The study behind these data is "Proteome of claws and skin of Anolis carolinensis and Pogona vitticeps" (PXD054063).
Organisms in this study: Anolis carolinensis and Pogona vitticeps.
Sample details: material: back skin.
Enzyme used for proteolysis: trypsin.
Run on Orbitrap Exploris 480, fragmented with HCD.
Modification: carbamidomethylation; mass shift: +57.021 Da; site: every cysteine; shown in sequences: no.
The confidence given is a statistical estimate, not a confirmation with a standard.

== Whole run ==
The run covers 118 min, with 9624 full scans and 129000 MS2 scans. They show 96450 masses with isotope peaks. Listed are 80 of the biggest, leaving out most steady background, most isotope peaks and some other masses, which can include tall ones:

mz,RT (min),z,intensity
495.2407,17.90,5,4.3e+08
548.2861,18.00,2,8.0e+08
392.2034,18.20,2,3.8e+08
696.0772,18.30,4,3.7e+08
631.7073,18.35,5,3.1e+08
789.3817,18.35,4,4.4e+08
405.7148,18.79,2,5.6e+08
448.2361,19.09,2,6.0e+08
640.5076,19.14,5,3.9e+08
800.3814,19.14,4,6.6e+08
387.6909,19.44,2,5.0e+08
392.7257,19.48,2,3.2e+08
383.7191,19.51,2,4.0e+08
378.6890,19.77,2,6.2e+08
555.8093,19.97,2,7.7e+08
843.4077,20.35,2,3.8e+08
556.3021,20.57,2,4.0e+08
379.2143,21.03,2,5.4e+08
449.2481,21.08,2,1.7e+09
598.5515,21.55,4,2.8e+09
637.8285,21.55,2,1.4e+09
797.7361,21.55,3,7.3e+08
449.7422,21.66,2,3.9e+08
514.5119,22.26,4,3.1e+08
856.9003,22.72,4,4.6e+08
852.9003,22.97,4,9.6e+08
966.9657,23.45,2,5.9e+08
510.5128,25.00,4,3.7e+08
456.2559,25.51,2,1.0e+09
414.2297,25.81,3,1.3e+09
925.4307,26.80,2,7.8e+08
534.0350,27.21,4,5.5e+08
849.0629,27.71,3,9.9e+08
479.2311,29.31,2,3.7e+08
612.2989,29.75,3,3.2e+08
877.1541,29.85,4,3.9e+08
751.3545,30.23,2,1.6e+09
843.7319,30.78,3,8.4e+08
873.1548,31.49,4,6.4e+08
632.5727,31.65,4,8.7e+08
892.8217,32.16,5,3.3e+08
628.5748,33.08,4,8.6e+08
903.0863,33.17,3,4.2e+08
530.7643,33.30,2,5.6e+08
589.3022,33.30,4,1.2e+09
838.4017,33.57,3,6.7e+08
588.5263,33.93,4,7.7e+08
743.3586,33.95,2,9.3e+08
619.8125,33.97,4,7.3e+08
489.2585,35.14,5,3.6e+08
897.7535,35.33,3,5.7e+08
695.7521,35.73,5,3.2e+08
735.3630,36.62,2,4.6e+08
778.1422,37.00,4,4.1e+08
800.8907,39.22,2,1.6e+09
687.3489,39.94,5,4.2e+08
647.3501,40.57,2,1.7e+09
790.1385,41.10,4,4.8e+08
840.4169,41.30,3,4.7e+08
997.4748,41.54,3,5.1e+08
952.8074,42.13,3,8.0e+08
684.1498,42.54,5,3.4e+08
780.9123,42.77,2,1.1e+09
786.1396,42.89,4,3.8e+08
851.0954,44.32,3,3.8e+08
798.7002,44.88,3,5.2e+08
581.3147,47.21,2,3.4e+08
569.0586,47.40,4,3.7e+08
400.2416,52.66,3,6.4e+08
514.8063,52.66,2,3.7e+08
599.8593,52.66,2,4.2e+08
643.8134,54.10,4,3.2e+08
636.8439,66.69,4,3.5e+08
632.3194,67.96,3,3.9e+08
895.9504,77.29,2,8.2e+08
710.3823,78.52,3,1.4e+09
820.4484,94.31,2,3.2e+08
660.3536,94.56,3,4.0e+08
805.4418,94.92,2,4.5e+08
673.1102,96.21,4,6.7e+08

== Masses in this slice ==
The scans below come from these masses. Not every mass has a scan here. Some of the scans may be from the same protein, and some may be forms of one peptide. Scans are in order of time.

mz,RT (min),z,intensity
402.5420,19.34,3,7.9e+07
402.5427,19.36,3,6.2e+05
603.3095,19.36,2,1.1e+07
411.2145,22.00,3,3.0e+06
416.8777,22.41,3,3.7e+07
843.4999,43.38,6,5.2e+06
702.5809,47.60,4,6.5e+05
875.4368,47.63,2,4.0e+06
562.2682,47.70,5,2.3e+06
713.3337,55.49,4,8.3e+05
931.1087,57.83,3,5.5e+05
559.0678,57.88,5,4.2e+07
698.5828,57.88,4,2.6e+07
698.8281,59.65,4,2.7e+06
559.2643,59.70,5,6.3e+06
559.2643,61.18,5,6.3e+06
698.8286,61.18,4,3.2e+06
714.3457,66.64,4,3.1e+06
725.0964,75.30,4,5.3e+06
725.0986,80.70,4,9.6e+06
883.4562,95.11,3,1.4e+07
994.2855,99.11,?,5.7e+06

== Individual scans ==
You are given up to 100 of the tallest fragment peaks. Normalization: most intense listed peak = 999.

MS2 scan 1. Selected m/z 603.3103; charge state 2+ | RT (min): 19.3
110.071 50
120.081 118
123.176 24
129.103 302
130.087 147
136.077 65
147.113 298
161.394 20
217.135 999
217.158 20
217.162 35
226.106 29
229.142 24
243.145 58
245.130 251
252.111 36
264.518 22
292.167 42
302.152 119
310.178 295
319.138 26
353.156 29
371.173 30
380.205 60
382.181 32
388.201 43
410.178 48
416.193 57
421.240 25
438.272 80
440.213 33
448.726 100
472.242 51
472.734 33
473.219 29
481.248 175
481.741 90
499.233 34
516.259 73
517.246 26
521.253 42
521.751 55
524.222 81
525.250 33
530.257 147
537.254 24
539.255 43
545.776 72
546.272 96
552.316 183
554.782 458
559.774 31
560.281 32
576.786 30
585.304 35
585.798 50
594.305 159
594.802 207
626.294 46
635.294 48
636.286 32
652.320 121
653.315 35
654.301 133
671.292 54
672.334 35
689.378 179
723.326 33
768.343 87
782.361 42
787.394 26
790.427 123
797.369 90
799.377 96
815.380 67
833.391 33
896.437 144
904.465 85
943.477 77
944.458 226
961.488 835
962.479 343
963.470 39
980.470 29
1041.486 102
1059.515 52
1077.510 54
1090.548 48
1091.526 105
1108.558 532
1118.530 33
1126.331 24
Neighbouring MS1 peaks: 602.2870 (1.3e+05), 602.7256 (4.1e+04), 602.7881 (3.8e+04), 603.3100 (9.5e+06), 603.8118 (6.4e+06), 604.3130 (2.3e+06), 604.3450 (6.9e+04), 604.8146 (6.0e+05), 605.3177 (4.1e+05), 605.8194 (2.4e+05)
Leading candidate: PFGNTHNKYK
Chance of being right: 99%
Fragment matches:
147.113	y1 +K
310.178	y2 +Y
438.272	y3 +K
552.316	y4 +N
689.378	y5 +H
790.427	y6 +T
904.465	y7 +N
961.488	y8 +G
481.248	y8++
1108.558	y9 +F
554.782	y9++
245.130	b2 +PF
302.152	b3 +G
416.193	b4 +N
517.246	b5 +T
654.301	b6 +H
768.343	b7 +N
896.437	b8 +K
448.726	b8++
1059.515	b9 +Y
530.257	b9++
129.103	y1-H2O
130.087	y1-NH3
292.167	y2-H2O
943.477	y8-H2O
944.458	y8-NH3
472.242	y8-H2O++
472.734	y8-NH3++
1090.548	y9-H2O
1091.526	y9-NH3
545.776	y9-H2O++
546.272	y9-NH3++
499.233	b5-H2O
636.286	b6-H2O
319.138	b6-NH3++
440.213	b8-NH3++
1041.486	b9-H2O
521.253	b9-H2O++
217.135	a2
388.201	a4
594.305	precursor-H2O++
594.802	precursor-NH3++
243.145	internal NK
252.111	internal HN
353.156	internal NTH
380.205	internal HNK
410.178	internal GNTH
110.071	imm H
120.081	imm F
136.077	imm Y

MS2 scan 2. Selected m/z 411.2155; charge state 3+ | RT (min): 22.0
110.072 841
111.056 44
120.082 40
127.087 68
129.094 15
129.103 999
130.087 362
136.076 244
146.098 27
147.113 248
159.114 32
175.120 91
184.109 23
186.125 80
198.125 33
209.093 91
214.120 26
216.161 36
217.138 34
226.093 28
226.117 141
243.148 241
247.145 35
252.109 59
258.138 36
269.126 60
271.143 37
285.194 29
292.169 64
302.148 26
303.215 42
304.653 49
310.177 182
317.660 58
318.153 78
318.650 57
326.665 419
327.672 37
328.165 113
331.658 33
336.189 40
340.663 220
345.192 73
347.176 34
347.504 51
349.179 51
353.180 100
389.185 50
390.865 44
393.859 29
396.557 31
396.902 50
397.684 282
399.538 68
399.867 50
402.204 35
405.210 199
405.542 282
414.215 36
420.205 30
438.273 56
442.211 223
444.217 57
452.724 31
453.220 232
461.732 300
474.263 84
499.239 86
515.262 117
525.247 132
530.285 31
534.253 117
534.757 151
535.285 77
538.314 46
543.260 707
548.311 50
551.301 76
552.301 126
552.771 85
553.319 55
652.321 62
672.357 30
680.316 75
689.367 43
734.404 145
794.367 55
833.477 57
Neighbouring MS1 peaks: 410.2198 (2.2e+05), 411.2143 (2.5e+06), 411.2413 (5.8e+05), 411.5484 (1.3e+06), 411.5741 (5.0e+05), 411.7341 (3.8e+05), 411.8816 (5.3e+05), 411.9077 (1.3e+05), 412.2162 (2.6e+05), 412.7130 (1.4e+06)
Compared with scan 1, the neutral mass is about 26.02 Da heavier. The peaks in common include scan 1's y1, y2 and y3. Moved by the same mass: that scan's b2 to 271.143, b3 to 328.165, b4 to 442.211, b5 to 543.260, b6 to 680.316.
Leading candidate: [+26.0157]-PFGNTHNKYK
Chance of being right: 90%
Fragment matches:
147.113	y1 +K
310.177	y2 +Y
438.273	y3 +K
345.192	y5++ +HN
271.143	b2 +[+26.0157]-PF
328.165	b3 +G
442.211	b4 +N
543.260	b5 +T
680.316	b6 +H
340.663	b6++
794.367	b7 +N
397.684	b7++
461.732	b8++ +K
129.103	y1-H2O
130.087	y1-NH3
292.169	y2-H2O
535.285	y4-NH3
525.247	b5-H2O
331.658	b6-H2O++
452.724	b8-H2O++
453.220	b8-NH3++
243.148	a2
414.215	a4
515.262	a5
652.321	a6
405.210	precursor-H2O+++
405.542	precursor-NH3+++
252.109	internal HN
110.072	imm H
120.082	imm F
136.076	imm Y

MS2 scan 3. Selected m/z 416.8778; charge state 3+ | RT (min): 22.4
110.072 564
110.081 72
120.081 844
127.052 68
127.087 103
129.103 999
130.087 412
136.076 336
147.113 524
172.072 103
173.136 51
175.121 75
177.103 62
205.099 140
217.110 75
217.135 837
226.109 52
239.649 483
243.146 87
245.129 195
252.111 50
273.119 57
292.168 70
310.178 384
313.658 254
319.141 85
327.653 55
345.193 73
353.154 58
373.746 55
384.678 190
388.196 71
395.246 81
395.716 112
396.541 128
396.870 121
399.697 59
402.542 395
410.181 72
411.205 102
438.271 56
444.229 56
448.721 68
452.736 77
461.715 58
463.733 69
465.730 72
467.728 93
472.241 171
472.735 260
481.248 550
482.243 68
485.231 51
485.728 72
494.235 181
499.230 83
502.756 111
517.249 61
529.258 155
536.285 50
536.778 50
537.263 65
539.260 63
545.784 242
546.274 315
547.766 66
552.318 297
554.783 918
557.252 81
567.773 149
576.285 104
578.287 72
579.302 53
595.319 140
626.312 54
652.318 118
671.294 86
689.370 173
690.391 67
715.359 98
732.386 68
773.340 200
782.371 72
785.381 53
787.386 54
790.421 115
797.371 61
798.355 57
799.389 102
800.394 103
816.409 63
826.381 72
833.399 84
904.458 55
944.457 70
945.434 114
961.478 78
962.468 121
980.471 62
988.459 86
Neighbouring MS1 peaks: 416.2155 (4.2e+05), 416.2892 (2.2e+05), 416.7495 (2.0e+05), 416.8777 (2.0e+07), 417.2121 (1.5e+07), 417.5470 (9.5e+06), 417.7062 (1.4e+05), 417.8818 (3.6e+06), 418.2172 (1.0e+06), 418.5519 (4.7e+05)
Leading candidate: no reliable match

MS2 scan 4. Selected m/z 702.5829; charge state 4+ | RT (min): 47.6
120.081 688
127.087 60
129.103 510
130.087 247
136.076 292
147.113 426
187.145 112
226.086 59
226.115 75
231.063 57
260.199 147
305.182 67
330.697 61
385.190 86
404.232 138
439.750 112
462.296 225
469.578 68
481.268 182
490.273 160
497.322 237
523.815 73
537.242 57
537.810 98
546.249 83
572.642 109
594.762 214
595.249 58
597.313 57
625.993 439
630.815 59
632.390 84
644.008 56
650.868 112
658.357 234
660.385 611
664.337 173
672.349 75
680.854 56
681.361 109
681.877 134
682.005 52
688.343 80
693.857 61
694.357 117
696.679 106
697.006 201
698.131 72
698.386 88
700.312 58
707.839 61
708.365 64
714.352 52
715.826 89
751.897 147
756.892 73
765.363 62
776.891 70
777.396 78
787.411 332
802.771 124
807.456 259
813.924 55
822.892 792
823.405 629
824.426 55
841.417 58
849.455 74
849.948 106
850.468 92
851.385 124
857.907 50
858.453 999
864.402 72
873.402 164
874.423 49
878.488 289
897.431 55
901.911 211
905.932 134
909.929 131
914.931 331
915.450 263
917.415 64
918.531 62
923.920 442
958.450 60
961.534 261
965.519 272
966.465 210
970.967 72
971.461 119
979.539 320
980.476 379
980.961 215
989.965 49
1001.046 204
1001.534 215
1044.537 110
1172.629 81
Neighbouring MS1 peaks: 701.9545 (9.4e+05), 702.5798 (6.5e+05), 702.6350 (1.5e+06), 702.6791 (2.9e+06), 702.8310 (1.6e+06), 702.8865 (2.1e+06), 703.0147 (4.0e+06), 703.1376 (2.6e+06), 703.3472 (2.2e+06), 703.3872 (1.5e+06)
Leading candidate: YKM[+15.9949]NFPAEEEFPDLTKHNNHMAK
Chance of being right: 90%
Fragment matches:
147.113	y1 +K
851.385	y7
597.313	y10++ +LTK
776.891	y13++ +FPD
841.417	y14++ +E
905.932	y15++ +E
700.312	b5
864.402	b14++
129.103	y1-H2O
130.087	y1-NH3
694.357	y12-H2O++
897.431	y15-NH3++
120.081	imm F
136.076	imm Y
777.396	y13++ M+1

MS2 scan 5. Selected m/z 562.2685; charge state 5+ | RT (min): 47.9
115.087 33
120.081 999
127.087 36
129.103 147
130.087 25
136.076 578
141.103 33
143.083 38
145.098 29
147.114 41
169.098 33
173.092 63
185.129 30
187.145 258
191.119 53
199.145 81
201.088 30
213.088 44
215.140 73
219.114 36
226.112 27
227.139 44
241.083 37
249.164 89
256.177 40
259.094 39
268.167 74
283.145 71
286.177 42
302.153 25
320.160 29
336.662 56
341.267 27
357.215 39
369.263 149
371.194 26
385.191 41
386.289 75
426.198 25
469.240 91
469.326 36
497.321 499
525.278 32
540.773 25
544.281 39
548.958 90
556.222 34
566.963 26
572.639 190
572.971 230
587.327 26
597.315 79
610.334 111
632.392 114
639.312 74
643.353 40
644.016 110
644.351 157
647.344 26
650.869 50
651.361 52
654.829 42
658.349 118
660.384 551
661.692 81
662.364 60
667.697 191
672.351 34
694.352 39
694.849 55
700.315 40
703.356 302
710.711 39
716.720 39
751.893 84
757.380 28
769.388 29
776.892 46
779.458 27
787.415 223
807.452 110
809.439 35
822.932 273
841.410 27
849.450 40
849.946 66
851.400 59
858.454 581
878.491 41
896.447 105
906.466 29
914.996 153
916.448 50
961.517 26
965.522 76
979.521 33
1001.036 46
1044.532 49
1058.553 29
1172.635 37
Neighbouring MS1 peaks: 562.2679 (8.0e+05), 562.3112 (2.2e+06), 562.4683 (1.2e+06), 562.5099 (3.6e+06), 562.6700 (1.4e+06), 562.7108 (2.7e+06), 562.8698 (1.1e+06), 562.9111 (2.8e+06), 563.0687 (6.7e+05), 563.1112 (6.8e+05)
The same neutral mass as scan 4, at another charge and at about the same time. Shared peaks include that scan's b5, y1, y7, y10++, y13++ and y14++.
Leading candidate: YKM[+15.9949]NFPAEEEFPDLTKHNNHMAK
Chance of being right: 90%
Fragment matches:
147.114	y1 +K
851.400	y7
426.198	y7++
540.773	y9++ +TK
597.315	y10++ +L
654.829	y11++ +D
703.356	y12++ +P
469.240	y12+++
776.892	y13++ +F
841.410	y14++ +E
700.315	b5
129.103	y1-H2O
130.087	y1-NH3
694.352	y12-H2O++
694.849	y12-NH3++
120.081	imm F
136.076	imm Y

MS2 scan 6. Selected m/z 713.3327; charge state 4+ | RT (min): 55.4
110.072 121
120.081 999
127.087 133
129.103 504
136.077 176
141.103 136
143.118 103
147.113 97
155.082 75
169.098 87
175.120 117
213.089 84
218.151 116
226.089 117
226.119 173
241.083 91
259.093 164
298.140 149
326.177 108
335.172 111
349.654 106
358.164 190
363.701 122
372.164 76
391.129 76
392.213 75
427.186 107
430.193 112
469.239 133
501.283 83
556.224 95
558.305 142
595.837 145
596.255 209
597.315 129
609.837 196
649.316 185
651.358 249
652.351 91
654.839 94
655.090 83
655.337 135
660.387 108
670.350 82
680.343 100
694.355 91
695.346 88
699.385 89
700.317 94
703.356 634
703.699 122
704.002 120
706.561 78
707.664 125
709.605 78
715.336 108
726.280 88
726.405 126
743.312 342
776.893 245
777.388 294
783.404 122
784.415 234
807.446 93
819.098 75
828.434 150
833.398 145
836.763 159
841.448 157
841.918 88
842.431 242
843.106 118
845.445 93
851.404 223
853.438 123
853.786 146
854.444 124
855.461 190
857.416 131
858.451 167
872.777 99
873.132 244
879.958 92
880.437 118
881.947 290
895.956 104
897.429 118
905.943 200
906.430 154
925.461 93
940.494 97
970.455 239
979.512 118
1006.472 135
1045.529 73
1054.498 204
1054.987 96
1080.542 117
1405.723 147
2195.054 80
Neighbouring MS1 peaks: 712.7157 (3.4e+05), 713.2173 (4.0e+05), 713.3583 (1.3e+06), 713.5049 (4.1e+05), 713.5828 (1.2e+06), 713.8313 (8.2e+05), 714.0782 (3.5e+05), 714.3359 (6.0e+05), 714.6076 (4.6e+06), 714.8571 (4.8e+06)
Against scan 5, the neutral mass is about 43.00 Da heavier. Recurring here: scan 5's y1, y7, y10++, y11++, y12++, y12+++ and y13++. Moved by the same mass: that scan's b5 to 743.312.
Leading candidate: YK[+43.0058]M[+15.9949]NFPAEEEFPDLTKHNNHMAK
Chance of being right: 65%
Runners-up: [+43.0058]-YKM[+15.9949]NFPAEEEFPDLTKHNNHMAK, 25%
Fragment matches for the leading candidate:
147.113	y1 +K
218.151	y2 +A
851.404	y7
1080.542	y9 +TK
597.315	y10++ +L
654.839	y11++ +D
1405.723	y12 +P
703.356	y12++
469.239	y12+++
776.893	y13++ +F
905.943	y15++ +EE
970.455	y16++ +E
1054.498	y18++ +PA
335.172	b2 +YK[+43.0058]
596.255	b4 +M[+15.9949]N
743.312	b5 +F
372.164	b5++
129.103	y1-H2O
694.355	y12-H2O++
897.429	y15-NH3++
298.140	internal PAE
427.186	internal PAEE
556.224	internal PAEEE
110.072	imm H
120.081	imm F
136.077	imm Y
655.337	y11++ M+1
777.388	y13++ M+1

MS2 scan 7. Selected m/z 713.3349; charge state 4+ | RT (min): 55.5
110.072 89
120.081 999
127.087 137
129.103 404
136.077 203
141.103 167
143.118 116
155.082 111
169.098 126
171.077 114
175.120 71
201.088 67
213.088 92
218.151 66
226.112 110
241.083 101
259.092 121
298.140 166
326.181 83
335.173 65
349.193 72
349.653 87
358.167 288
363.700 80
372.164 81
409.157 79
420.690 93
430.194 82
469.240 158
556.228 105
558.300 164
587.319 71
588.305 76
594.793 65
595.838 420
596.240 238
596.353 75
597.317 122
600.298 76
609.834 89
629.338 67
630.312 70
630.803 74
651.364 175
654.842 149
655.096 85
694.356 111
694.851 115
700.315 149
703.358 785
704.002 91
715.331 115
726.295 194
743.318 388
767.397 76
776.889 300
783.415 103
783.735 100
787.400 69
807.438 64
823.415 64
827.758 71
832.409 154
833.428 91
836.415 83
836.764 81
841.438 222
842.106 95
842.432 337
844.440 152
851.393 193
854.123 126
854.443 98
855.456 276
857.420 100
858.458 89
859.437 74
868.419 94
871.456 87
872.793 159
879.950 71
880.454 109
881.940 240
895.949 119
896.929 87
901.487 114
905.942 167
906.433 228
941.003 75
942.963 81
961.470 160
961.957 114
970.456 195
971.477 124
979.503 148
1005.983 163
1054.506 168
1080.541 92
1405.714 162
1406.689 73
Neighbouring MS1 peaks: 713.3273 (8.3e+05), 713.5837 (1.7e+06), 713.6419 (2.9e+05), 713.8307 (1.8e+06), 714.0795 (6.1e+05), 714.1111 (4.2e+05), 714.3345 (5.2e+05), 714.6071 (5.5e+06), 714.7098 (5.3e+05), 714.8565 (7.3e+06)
Against scan 5, the neutral mass is about 43.00 Da heavier. Recurring here: that scan's y7, y10++, y12++, y12+++ and y13++. Moved by the same mass: that scan's b5 to 743.318.
Leading candidate: YK[+43.0058]M[+15.9949]NFPAEEEFPDLTKHNNHMAK
Chance of being right: 55%
Runners-up: [+43.0058]-YKM[+15.9949]NFPAEEEFPDLTKHNNHMAK, 30%; something unlisted, 15%
Fragment matches for the leading candidate:
218.151	y2 +AK
349.193	y3 +M
600.298	y5 +NH
851.393	y7 +HN
979.503	y8 +K
1080.541	y9 +T
597.317	y10++ +L
1405.714	y12 +PD
703.358	y12++
469.240	y12+++
776.889	y13++ +F
905.942	y15++ +EE
970.456	y16++ +E
1005.983	y17++ +A
1054.506	y18++ +P
335.173	b2 +YK[+43.0058]
596.240	b4 +M[+15.9949]N
743.318	b5 +F
372.164	b5++
420.690	b6++ +P
129.103	y1-H2O
588.305	y10-H2O++
694.356	y12-H2O++
694.851	y12-NH3++
832.409	y14-H2O++
896.929	y15-H2O++
961.957	y16-NH3++
726.295	b5-NH3
715.331	a5
141.103	internal PA-CO
169.098	internal PA
201.088	internal AE
213.088	internal PD
241.083	internal EE-H2O
259.092	internal EE
298.140	internal PAE
409.157	internal M[+15.9949]NF
556.228	internal PAEEE
110.072	imm H
120.081	imm F
136.077	imm Y

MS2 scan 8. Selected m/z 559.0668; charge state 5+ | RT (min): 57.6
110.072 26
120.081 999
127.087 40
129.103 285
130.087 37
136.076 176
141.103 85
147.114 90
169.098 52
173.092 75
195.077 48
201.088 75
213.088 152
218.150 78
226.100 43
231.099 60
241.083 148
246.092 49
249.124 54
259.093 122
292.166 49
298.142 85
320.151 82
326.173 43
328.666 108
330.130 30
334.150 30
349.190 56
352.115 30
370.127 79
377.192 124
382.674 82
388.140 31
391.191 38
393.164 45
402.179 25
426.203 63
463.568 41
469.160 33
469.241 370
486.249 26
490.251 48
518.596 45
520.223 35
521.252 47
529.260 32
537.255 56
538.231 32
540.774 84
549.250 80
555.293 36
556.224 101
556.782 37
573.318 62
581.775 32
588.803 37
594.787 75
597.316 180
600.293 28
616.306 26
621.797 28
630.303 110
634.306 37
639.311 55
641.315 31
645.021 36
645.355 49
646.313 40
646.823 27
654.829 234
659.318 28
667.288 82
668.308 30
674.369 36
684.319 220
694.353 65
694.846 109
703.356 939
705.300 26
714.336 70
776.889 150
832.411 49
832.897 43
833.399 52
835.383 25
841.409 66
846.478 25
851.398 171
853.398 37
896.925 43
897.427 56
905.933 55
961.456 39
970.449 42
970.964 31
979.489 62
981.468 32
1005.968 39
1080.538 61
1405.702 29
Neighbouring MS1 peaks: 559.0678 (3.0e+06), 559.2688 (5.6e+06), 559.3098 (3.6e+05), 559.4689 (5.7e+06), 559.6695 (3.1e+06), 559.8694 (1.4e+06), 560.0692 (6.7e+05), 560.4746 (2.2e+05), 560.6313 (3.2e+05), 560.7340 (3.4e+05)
Compared with scan 4, this peptide measures about 16.00 Da lighter. The peaks in common include that scan's y1, y7, y10++, y13++, y14++ and y15++. Moved by the same mass: that scan's b5 to 684.319.
Leading candidate: YKMNFPAEEEFPDLTKHNNHMAK
Chance of being right: 99%
Fragment matches:
147.114	y1 +K
218.150	y2 +A
349.190	y3 +M
486.249	y4 +H
600.293	y5 +N
714.336	y6 +N
851.398	y7 +H
426.203	y7++
979.489	y8 +K
490.251	y8++
1080.538	y9 +T
540.774	y9++
597.316	y10++ +L
654.829	y11++ +D
1405.702	y12 +P
703.356	y12++
469.241	y12+++
776.889	y13++ +F
841.409	y14++ +E
905.933	y15++ +E
970.449	y16++ +E
1005.968	y17++ +A
292.166	b2 +YK
537.255	b4 +MN
684.319	b5 +F
391.191	b6++ +P
981.468	b8 +AE
970.964	b16++
129.103	y1-H2O
130.087	y1-NH3
588.803	y10-NH3++
646.313	y11-NH3++
694.353	y12-H2O++
694.846	y12-NH3++
832.411	y14-H2O++
832.897	y14-NH3++
896.925	y15-H2O++
897.427	y15-NH3++
961.456	y16-H2O++
520.223	b4-NH3
667.288	b5-NH3
334.150	b5-NH3++
382.674	b6-NH3++
835.383	b7-NH3
141.103	internal PA-CO
169.098	internal PA
173.092	internal AE-CO
201.088	internal AE
213.088	internal PD
231.099	internal EE-CO
241.083	internal EE-H2O
246.092	internal MN
259.093	internal EE
298.142	internal PAE
326.173	internal PDL
330.130	internal AEE
521.252	internal KMNF
556.224	internal PAEEE
110.072	imm H
120.081	imm F
136.076	imm Y
833.399	y14-NH3++ M+1

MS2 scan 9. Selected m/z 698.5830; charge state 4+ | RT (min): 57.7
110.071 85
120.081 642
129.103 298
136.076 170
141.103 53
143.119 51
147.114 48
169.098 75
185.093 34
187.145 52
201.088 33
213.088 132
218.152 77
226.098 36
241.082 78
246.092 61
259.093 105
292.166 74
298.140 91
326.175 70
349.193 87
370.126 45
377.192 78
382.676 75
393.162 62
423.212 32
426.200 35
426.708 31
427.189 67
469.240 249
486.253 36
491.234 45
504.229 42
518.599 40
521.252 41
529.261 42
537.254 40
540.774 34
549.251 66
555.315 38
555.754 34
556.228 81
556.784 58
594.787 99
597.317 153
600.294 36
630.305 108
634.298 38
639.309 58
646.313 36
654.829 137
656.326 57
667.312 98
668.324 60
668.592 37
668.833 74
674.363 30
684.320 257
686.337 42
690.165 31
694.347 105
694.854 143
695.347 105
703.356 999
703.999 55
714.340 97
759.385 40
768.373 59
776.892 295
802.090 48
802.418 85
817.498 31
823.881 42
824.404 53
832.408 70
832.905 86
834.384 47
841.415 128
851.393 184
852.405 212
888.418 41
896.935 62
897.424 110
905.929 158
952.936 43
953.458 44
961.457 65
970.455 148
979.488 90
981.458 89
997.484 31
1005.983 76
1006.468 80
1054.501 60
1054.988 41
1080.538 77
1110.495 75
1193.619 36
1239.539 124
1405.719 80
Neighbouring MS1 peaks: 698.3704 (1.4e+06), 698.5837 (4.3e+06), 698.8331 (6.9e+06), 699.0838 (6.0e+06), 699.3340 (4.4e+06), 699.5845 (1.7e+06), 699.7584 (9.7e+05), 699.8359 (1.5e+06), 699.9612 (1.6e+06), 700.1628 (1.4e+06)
Same neutral mass as scan 8, at another charge and at about the same time. Shared peaks include that scan's y12, y12++, y12+++, y13++, y14++, y15++, y16++ and y17++.
Leading candidate: YKMNFPAEEEFPDLTKHNNHMAK
Chance of being right: 99%
Fragment matches:
147.114	y1 +K
218.152	y2 +A
349.193	y3 +M
486.253	y4 +H
600.294	y5 +N
714.340	y6 +N
851.393	y7 +H
426.200	y7++
979.488	y8 +K
1080.538	y9 +T
540.774	y9++
1193.619	y10 +L
597.317	y10++
654.829	y11++ +D
1405.719	y12 +P
703.356	y12++
469.240	y12+++
776.892	y13++ +F
841.415	y14++ +E
905.929	y15++ +E
970.455	y16++ +E
1005.983	y17++ +A
1054.501	y18++ +P
292.166	b2 +YK
423.212	b3 +M
537.254	b4 +N
684.320	b5 +F
852.405	b7 +PA
426.708	b7++
981.458	b8 +E
491.234	b8++
1110.495	b9 +E
555.754	b9++
1239.539	b10 +E
129.103	y1-H2O
646.313	y11-NH3++
694.347	y12-H2O++
694.854	y12-NH3++
768.373	y13-NH3++
832.408	y14-H2O++
832.905	y14-NH3++
896.935	y15-H2O++
897.424	y15-NH3++
961.457	y16-H2O++
382.676	b6-NH3++
656.326	a5
953.458	a8
141.103	internal PA-CO
169.098	internal PA
185.093	internal PD-CO
201.088	internal AE
213.088	internal PD
241.082	internal EE-H2O
246.092	internal MN
259.093	internal EE
298.140	internal PAE
326.175	internal PDL
393.162	internal MNF
521.252	internal KMNF
555.315	internal PDLTK
556.228	internal PAEEE
110.071	imm H
120.081	imm F
136.076	imm Y

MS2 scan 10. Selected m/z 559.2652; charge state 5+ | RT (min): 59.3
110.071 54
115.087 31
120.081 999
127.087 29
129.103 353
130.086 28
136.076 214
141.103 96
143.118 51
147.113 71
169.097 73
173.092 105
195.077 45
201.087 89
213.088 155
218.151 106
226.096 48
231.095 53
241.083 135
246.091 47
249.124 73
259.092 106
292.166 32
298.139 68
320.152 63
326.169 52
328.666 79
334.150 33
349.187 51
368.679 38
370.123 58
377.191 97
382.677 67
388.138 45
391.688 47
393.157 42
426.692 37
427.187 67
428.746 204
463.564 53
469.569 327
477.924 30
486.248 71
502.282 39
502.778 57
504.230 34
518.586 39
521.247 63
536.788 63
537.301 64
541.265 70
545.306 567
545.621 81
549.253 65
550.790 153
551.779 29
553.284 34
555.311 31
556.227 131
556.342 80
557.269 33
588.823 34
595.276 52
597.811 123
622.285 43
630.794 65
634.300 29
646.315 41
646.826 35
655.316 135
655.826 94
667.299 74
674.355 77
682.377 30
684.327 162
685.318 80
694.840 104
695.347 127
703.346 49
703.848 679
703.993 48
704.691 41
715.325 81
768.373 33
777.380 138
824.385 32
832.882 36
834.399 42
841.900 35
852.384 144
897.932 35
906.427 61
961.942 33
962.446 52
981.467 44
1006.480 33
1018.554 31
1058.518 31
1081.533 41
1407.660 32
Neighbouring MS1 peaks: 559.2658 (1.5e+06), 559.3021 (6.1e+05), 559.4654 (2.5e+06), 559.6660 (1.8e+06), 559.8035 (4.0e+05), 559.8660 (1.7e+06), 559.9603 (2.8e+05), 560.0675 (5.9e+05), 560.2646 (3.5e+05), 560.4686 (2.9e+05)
Relative to scan 9, this peptide measures about 0.99 Da heavier. Shared peaks include that scan's b2, b5, b8, y1, y2, y3 and y4. Shifted by that mass, divided by the ion's charge: scan 9's y6 to 715.325, y7 to 852.384, y7++ to 426.692, y9 to 1081.533, y9++ to 541.265.
Leading candidate: YKMNFPAEEEFPDLTKHNN[+0.9840]HMAK
Chance of being right: 55%
Runners-up: YKMNFPAEEEFPDLTKHN[+0.9840]NHMAK, 40%
Fragment matches for the leading candidate:
147.113	y1 +K
218.151	y2 +A
349.187	y3 +M
486.248	y4 +H
715.325	y6 +NN[+0.9840]
852.384	y7 +H
426.692	y7++
1081.533	y9 +TK
541.265	y9++
597.811	y10++ +L
655.316	y11++ +D
703.848	y12++ +P
469.569	y12+++
777.380	y13++ +F
518.586	y13+++
841.900	y14++ +E
906.427	y15++ +E
1006.480	y17++ +AE
292.166	b2 +YK
684.327	b5 +MNF
981.467	b8 +PAE
129.103	y1-H2O
130.086	y1-NH3
646.315	y11-H2O++
694.840	y12-H2O++
768.373	y13-H2O++
832.882	y14-H2O++
667.299	b5-NH3
334.150	b5-NH3++
382.677	b6-NH3++
834.399	b7-H2O
961.942	b16-H2O++
962.446	b16-NH3++
141.103	internal PA-CO
169.097	internal PA
173.092	internal AE-CO
201.087	internal AE
213.088	internal PD
241.083	internal EE-H2O
246.091	internal MN
259.092	internal EE
298.139	internal PAE
326.169	internal PDL
370.123	internal EEE-H2O
388.138	internal EEE
393.157	internal MNF
427.187	internal PAEE
555.311	internal PDLTK
556.227	internal PAEEE
110.071	imm H
120.081	imm F
136.076	imm Y
695.347	y12-H2O++ M+1

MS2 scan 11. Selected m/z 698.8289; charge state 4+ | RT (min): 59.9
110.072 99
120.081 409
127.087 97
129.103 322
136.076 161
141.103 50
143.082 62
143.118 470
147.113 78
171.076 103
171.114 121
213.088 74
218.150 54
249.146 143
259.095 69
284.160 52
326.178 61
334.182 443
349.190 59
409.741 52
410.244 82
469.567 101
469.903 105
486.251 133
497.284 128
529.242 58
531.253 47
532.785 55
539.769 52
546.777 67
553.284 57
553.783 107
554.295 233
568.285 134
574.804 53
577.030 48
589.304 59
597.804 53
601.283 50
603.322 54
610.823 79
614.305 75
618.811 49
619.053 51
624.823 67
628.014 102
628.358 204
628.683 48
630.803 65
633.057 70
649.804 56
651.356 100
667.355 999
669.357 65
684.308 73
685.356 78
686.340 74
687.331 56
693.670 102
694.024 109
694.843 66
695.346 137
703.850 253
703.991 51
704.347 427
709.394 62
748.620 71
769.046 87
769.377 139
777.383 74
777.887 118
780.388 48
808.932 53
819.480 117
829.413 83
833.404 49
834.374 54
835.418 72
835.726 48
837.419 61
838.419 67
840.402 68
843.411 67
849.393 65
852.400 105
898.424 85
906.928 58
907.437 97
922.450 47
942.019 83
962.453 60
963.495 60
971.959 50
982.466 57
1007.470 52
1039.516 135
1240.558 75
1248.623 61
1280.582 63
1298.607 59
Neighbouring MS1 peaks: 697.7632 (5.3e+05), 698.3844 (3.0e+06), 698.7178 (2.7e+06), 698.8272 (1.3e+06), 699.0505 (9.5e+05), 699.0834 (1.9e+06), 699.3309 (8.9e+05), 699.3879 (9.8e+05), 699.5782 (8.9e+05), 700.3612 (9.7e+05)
Against scan 9, this peptide measures about 0.98 Da heavier. Recurring here: that scan's b5, b7, y1, y2, y3 and y4. Moved by the same mass, divided by the ion's charge: that scan's y5 to 601.283, y10++ to 597.804, y12++ to 703.850, y12+++ to 469.567, y13++ to 777.383.
Leading candidate: YKMNFPAEEEFPDLTKHNN[+0.9840]HMAK
Chance of being right: 80%
Runners-up: YKMNFPAEEEFPDLTKHN[+0.9840]NHMAK, 20%
Fragment matches for the leading candidate:
147.113	y1 +K
218.150	y2 +A
349.190	y3 +M
486.251	y4 +H
601.283	y5 +N[+0.9840]
597.804	y10++
703.850	y12++ +PD
469.567	y12+++
777.383	y13++ +F
834.374	y21+++
684.308	b5
852.400	b7 +PA
906.928	b15++
129.103	y1-H2O
589.304	y10-NH3++
694.843	y12-H2O++
695.346	y12-NH3++
833.404	y14-NH3++
962.453	b16-NH3++
110.072	imm H
120.081	imm F
136.076	imm Y
469.903	y12+++ M+1
704.347	y12++ M+1
777.887	y13++ M+1
907.437	b15++ M+1

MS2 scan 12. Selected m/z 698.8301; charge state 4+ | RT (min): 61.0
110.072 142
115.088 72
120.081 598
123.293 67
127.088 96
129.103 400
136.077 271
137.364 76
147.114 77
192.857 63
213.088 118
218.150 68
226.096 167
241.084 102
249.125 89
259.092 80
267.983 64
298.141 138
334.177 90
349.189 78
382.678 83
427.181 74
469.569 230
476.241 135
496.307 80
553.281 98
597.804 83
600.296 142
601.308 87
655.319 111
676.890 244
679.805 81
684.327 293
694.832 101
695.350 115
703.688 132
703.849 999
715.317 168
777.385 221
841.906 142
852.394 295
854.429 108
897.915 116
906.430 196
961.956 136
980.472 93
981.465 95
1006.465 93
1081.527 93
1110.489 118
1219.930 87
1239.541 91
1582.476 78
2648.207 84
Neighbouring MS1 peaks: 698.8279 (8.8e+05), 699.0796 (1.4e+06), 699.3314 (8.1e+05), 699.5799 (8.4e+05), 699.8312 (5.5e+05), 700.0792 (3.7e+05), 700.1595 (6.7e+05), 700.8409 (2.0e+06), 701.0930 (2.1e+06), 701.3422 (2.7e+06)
Against scan 9, this peptide measures about 0.99 Da heavier. Shared peaks include scan 9's b7, b8, b9, b10, y1, y2, y3 and y5. Moved by the same mass, divided by the ion's charge: that scan's y6 to 715.317, y8 to 980.472, y9 to 1081.527, y10++ to 597.804, y11++ to 655.319.
Leading candidate: YKMNFPAEEEFPDLTKHN[+0.9840]NHMAK
Chance of being right: 95%
Runners-up: YKMNFPAEEEFPDLTKHNN[+0.9840]HMAK, 5%
Fragment matches for the leading candidate:
147.114	y1 +K
218.150	y2 +A
349.189	y3 +M
600.296	y5 +NH
715.317	y6 +N[+0.9840]
980.472	y8 +KH
1081.527	y9 +T
597.804	y10++ +L
655.319	y11++ +D
703.849	y12++ +P
469.569	y12+++
777.385	y13++ +F
841.906	y14++ +E
906.430	y15++ +E
1006.465	y17++ +AE
684.327	b5
852.394	b7 +PA
981.465	b8 +E
1110.489	b9 +E
1239.541	b10 +E
129.103	y1-H2O
694.832	y12-H2O++
382.678	b6-NH3++
897.915	b15-H2O++
961.956	b16-H2O++
213.088	internal PD
241.084	internal EE-H2O
259.092	internal EE
298.141	internal PAE
110.072	imm H
120.081	imm F
136.077	imm Y

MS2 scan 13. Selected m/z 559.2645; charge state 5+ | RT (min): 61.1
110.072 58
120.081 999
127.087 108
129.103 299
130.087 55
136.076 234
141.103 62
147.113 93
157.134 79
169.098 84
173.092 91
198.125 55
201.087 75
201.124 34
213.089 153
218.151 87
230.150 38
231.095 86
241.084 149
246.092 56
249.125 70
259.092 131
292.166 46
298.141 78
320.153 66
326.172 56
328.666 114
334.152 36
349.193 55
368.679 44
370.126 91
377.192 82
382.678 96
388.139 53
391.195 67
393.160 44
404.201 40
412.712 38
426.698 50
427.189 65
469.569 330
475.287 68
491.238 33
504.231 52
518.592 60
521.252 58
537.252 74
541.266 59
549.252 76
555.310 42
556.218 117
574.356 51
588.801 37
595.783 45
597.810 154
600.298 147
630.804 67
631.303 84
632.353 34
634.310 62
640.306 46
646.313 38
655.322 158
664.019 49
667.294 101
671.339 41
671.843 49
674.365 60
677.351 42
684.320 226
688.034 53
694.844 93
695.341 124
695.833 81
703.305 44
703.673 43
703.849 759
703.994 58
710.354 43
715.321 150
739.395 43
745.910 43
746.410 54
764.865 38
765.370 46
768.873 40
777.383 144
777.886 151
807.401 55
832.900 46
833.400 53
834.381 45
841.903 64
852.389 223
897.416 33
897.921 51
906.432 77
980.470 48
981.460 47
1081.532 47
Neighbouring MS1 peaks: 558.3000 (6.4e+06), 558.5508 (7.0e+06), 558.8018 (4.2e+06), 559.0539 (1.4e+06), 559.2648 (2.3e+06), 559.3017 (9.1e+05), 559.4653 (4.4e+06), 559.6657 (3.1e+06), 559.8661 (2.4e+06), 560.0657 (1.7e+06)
Same neutral mass as scan 12, in a different charge state and at about the same time. The peaks in common include scan 12's y9, y10++, y11++, y12++, y12+++, y13++, y14++ and y15++.
Leading candidate: YKMNFPAEEEFPDLTKHN[+0.9840]NHMAK
Chance of being right: 90%
Runners-up: YKMNFPAEEEFPDLTKHNN[+0.9840]HMAK, 5%
Fragment matches for the leading candidate:
147.113	y1 +K
218.151	y2 +A
349.193	y3 +M
600.298	y5 +NH
715.321	y6 +N[+0.9840]
852.389	y7 +H
426.698	y7++
980.470	y8 +K
1081.532	y9 +T
541.266	y9++
597.810	y10++ +L
655.322	y11++ +D
703.849	y12++ +P
469.569	y12+++
777.383	y13++ +F
518.592	y13+++
841.903	y14++ +E
906.432	y15++ +E
703.673	y18+++ +PAE
834.381	y21+++ +MNF
292.166	b2 +YK
537.252	b4 +MN
684.320	b5 +F
391.195	b6++ +P
981.460	b8 +AE
491.238	b8++
129.103	y1-H2O
130.087	y1-NH3
201.124	y2-NH3
588.801	y10-H2O++
646.313	y11-H2O++
694.844	y12-H2O++
695.341	y12-NH3++
768.873	y13-NH3++
832.900	y14-H2O++
833.400	y14-NH3++
897.416	y15-H2O++
667.294	b5-NH3
334.152	b5-NH3++
382.678	b6-NH3++
897.921	b15-H2O++
141.103	internal PA-CO
169.098	internal PA
173.092	internal AE-CO
201.087	internal AE
213.089	internal PD
230.150	internal TK
241.084	internal EE-H2O
246.092	internal MN
259.092	internal EE
298.141	internal PAE
326.172	internal PDL
370.126	internal EEE-H2O
388.139	internal EEE
393.160	internal MNF
110.072	imm H
120.081	imm F
136.076	imm Y
777.886	y13++ M+1

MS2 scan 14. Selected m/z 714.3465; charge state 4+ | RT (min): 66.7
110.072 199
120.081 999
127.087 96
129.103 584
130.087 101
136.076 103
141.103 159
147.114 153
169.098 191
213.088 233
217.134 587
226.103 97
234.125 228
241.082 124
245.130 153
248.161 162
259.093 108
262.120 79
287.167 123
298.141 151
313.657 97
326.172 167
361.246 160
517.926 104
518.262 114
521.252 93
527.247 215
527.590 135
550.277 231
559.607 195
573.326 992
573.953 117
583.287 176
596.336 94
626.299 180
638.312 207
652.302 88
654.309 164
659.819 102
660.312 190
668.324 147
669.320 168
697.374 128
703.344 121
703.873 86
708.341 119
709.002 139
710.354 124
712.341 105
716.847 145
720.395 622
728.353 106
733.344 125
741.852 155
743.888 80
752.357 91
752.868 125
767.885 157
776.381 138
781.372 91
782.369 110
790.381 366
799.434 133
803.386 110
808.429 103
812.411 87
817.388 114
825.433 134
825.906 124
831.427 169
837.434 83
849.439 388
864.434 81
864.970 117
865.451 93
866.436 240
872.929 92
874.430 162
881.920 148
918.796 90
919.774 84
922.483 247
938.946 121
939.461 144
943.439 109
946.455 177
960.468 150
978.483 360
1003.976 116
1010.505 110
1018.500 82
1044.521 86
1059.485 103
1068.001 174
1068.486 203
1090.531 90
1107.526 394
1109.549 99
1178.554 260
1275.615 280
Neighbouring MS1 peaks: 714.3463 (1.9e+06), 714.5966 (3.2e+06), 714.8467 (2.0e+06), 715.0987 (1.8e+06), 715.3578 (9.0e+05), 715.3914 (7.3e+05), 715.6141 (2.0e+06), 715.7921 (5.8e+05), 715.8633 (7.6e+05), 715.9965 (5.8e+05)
Leading candidate: PFGNTHNKYKMNFPAEEEFPDLTK
Chance of being right: 99%
Fragment matches:
147.114	y1 +K
248.161	y2 +T
361.246	y3 +L
573.326	y5 +PD
287.167	y5++
720.395	y6 +F
849.439	y7 +E
978.483	y8 +E
1107.526	y9 +E
1178.554	y10 +A
1275.615	y11 +P
638.312	y11++
919.774	y23+++
245.130	b2 +PF
659.819	b11++
716.847	b12++ +N
790.381	b13++ +F
559.607	b14+++ +P
874.430	b15++ +A
583.287	b15+++
938.946	b16++ +E
626.299	b16+++
669.320	b17+++ +E
129.103	y1-H2O
130.087	y1-NH3
831.427	y7-H2O
960.468	y8-H2O
521.252	b9-H2O++
781.372	b13-H2O++
217.134	a2
141.103	internal PA-CO
169.098	internal PA
213.088	internal PD
234.125	internal NF-CO
241.082	internal EE-H2O
259.093	internal EE
262.120	internal NF
298.141	internal PAE
326.172	internal PDL
110.072	imm H
120.081	imm F
136.076	imm Y

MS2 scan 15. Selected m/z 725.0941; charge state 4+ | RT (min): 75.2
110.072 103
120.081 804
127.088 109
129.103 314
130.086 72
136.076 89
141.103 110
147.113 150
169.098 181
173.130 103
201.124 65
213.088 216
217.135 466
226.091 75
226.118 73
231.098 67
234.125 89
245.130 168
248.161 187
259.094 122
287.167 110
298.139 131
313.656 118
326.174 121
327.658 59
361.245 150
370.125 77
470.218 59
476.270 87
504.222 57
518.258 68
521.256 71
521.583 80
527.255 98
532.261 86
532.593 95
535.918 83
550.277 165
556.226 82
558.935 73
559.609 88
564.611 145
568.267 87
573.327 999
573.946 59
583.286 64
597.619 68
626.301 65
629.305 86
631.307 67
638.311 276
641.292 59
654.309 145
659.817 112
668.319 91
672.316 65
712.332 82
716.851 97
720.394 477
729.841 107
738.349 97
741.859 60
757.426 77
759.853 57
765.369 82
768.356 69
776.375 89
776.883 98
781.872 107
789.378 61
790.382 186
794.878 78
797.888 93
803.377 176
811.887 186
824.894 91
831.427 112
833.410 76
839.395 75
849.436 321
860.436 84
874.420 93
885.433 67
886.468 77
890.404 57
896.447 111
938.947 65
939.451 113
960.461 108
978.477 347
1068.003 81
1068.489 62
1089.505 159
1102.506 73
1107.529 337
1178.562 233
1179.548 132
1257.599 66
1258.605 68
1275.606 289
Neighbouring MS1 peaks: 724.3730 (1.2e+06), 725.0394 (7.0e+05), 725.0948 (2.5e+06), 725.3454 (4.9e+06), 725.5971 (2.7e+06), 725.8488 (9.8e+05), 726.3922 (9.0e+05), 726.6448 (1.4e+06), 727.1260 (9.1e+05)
Compared with scan 14, this peptide measures about 42.99 Da heavier. The peaks in common include scan 14's y5++, y6, y7, y8, y9, y10, y11 and y11++. Moved by the same mass, divided by the ion's charge: that scan's b12++ to 738.349, b13++ to 811.887, b14+++ to 573.946, b15+++ to 597.619, b16++ to 960.461.
Leading candidate: PFGNTHNK[+43.0058]YKMNFPAEEEFPDLTK
Chance of being right: 80%
Runners-up: PFGNTHNKYK[+43.0058]MNFPAEEEFPDLTK, 10%; something unlisted, 10%
Fragment matches for the leading candidate:
147.113	y1 +K
248.161	y2 +T
361.245	y3 +L
476.270	y4 +D
573.327	y5 +P
287.167	y5++
720.394	y6 +F
849.436	y7 +E
978.477	y8 +E
1107.529	y9 +E
1178.562	y10 +A
1275.606	y11 +P
638.311	y11++
245.130	b2 +PF
654.309	b6
327.658	b6++
768.356	b7 +N
939.451	b8 +K[+43.0058]
470.218	b8++
1102.506	b9 +Y
738.349	b12++ +KMN
811.887	b13++ +F
573.946	b14+++ +P
597.619	b15+++ +A
960.461	b16++ +E
1089.505	b18++ +EE
129.103	y1-H2O
130.086	y1-NH3
831.427	y7-H2O
1257.599	y11-H2O
1258.605	y11-NH3
629.305	y11-H2O++
759.853	y13-H2O++
672.316	b11-H2O++
729.841	b12-NH3++
803.377	b13-NH3++
217.135	a2
141.103	internal PA-CO
169.098	internal PA
213.088	internal PD
231.098	internal EE-CO
259.094	internal EE
298.139	internal PAE
326.174	internal PDL
521.256	internal KMNF
556.226	internal PAEEE
110.072	imm H
120.081	imm F
136.076	imm Y

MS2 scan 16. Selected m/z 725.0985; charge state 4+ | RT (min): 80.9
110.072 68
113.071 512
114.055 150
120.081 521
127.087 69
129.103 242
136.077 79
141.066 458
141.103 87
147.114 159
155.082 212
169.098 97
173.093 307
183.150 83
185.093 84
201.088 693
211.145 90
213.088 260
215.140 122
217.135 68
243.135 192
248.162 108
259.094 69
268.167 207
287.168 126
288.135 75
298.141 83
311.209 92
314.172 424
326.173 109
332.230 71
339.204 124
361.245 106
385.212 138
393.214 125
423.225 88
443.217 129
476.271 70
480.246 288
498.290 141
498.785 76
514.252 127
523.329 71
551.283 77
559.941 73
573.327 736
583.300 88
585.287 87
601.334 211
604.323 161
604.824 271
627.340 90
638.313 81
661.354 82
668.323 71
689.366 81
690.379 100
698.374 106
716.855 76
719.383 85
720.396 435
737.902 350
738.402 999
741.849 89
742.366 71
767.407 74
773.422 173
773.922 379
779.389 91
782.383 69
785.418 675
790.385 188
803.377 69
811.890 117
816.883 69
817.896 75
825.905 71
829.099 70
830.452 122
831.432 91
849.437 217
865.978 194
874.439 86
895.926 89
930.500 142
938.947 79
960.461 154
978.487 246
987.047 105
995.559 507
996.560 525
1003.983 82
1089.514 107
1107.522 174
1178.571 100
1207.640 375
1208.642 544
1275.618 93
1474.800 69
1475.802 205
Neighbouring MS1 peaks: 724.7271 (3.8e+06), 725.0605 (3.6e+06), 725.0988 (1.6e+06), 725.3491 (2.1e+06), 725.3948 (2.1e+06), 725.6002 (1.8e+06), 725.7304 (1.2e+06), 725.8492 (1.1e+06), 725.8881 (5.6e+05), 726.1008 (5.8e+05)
Leading candidate: [+43.0058]-PFGNTHNKYKMNFPAEEEFPDLTK
Chance of being right: 50%
Runners-up: PFGNTHNK[+43.0058]YKMNFPAEEEFPDLTK, 15%; PFGNTHNKYK[+43.0058]MNFPAEEEFPDLTK, 15%; something unlisted, 20%
Fragment matches for the leading candidate:
147.114	y1 +K
248.162	y2 +T
361.245	y3 +L
476.271	y4 +D
573.327	y5 +P
287.168	y5++
720.396	y6 +F
849.437	y7 +E
978.487	y8 +E
1107.522	y9 +E
1178.571	y10 +A
1275.618	y11 +P
638.313	y11++
141.066	b1 +[+43.0058]-P
288.135	b2 +F
811.890	b13++
895.926	b15++ +PA
960.461	b16++ +E
129.103	y1-H2O
831.432	y7-H2O
1089.514	y9-H2O
803.377	b13-NH3++
113.071	a1
298.141	internal PAE
326.173	internal PDL
110.072	imm H
120.081	imm F
136.077	imm Y

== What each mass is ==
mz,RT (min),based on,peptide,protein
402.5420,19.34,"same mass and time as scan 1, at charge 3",PFGNTHNKYK,CKM
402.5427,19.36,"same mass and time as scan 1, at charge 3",PFGNTHNKYK,CKM
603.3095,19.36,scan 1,PFGNTHNKYK,CKM
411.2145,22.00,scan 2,[+26.0157]-PFGNTHNKYK,CKM
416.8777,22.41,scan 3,no label,-
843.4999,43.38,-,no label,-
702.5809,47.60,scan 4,YKM[+15.9949]NFPAEEEFPDLTKHNNHMAK,CKM
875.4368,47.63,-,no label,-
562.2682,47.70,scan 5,YKM[+15.9949]NFPAEEEFPDLTKHNNHMAK,CKM
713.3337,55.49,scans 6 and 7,YK[+43.0058]M[+15.9949]NFPAEEEFPDLTKHNNHMAK (site uncertain),CKM
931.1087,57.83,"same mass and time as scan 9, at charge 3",YKMNFPAEEEFPDLTKHNNHMAK,CKM
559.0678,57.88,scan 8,YKMNFPAEEEFPDLTKHNNHMAK,CKM
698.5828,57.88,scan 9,YKMNFPAEEEFPDLTKHNNHMAK,CKM
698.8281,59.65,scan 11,YKMNFPAEEEFPDLTKHNN[+0.9840]HMAK (site uncertain),CKM
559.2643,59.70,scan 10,YKMNFPAEEEFPDLTKHNN[+0.9840]HMAK (site uncertain),CKM
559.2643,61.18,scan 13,YKMNFPAEEEFPDLTKHN[+0.9840]NHMAK (site uncertain),CKM
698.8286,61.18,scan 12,YKMNFPAEEEFPDLTKHN[+0.9840]NHMAK (site uncertain),CKM
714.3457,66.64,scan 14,PFGNTHNKYKMNFPAEEEFPDLTK,CKM
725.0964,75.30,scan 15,PFGNTHNK[+43.0058]YKMNFPAEEEFPDLTK (site uncertain),CKM
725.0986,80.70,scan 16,[+43.0058]-PFGNTHNKYKMNFPAEEEFPDLTK (only a guess),"CKM, if the peptide is right"
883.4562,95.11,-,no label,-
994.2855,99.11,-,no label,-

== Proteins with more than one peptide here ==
- Scans 1, 2, 4, 5, 6, 7, 8, 9, 10, 11, 12, 13, 14 and 15: 3 peptides of Creatine kinase M-type (CKM, A0A6J0T6F6). These scans cover residues 2-32 of its 381 residues. Scan 16 may belong here too.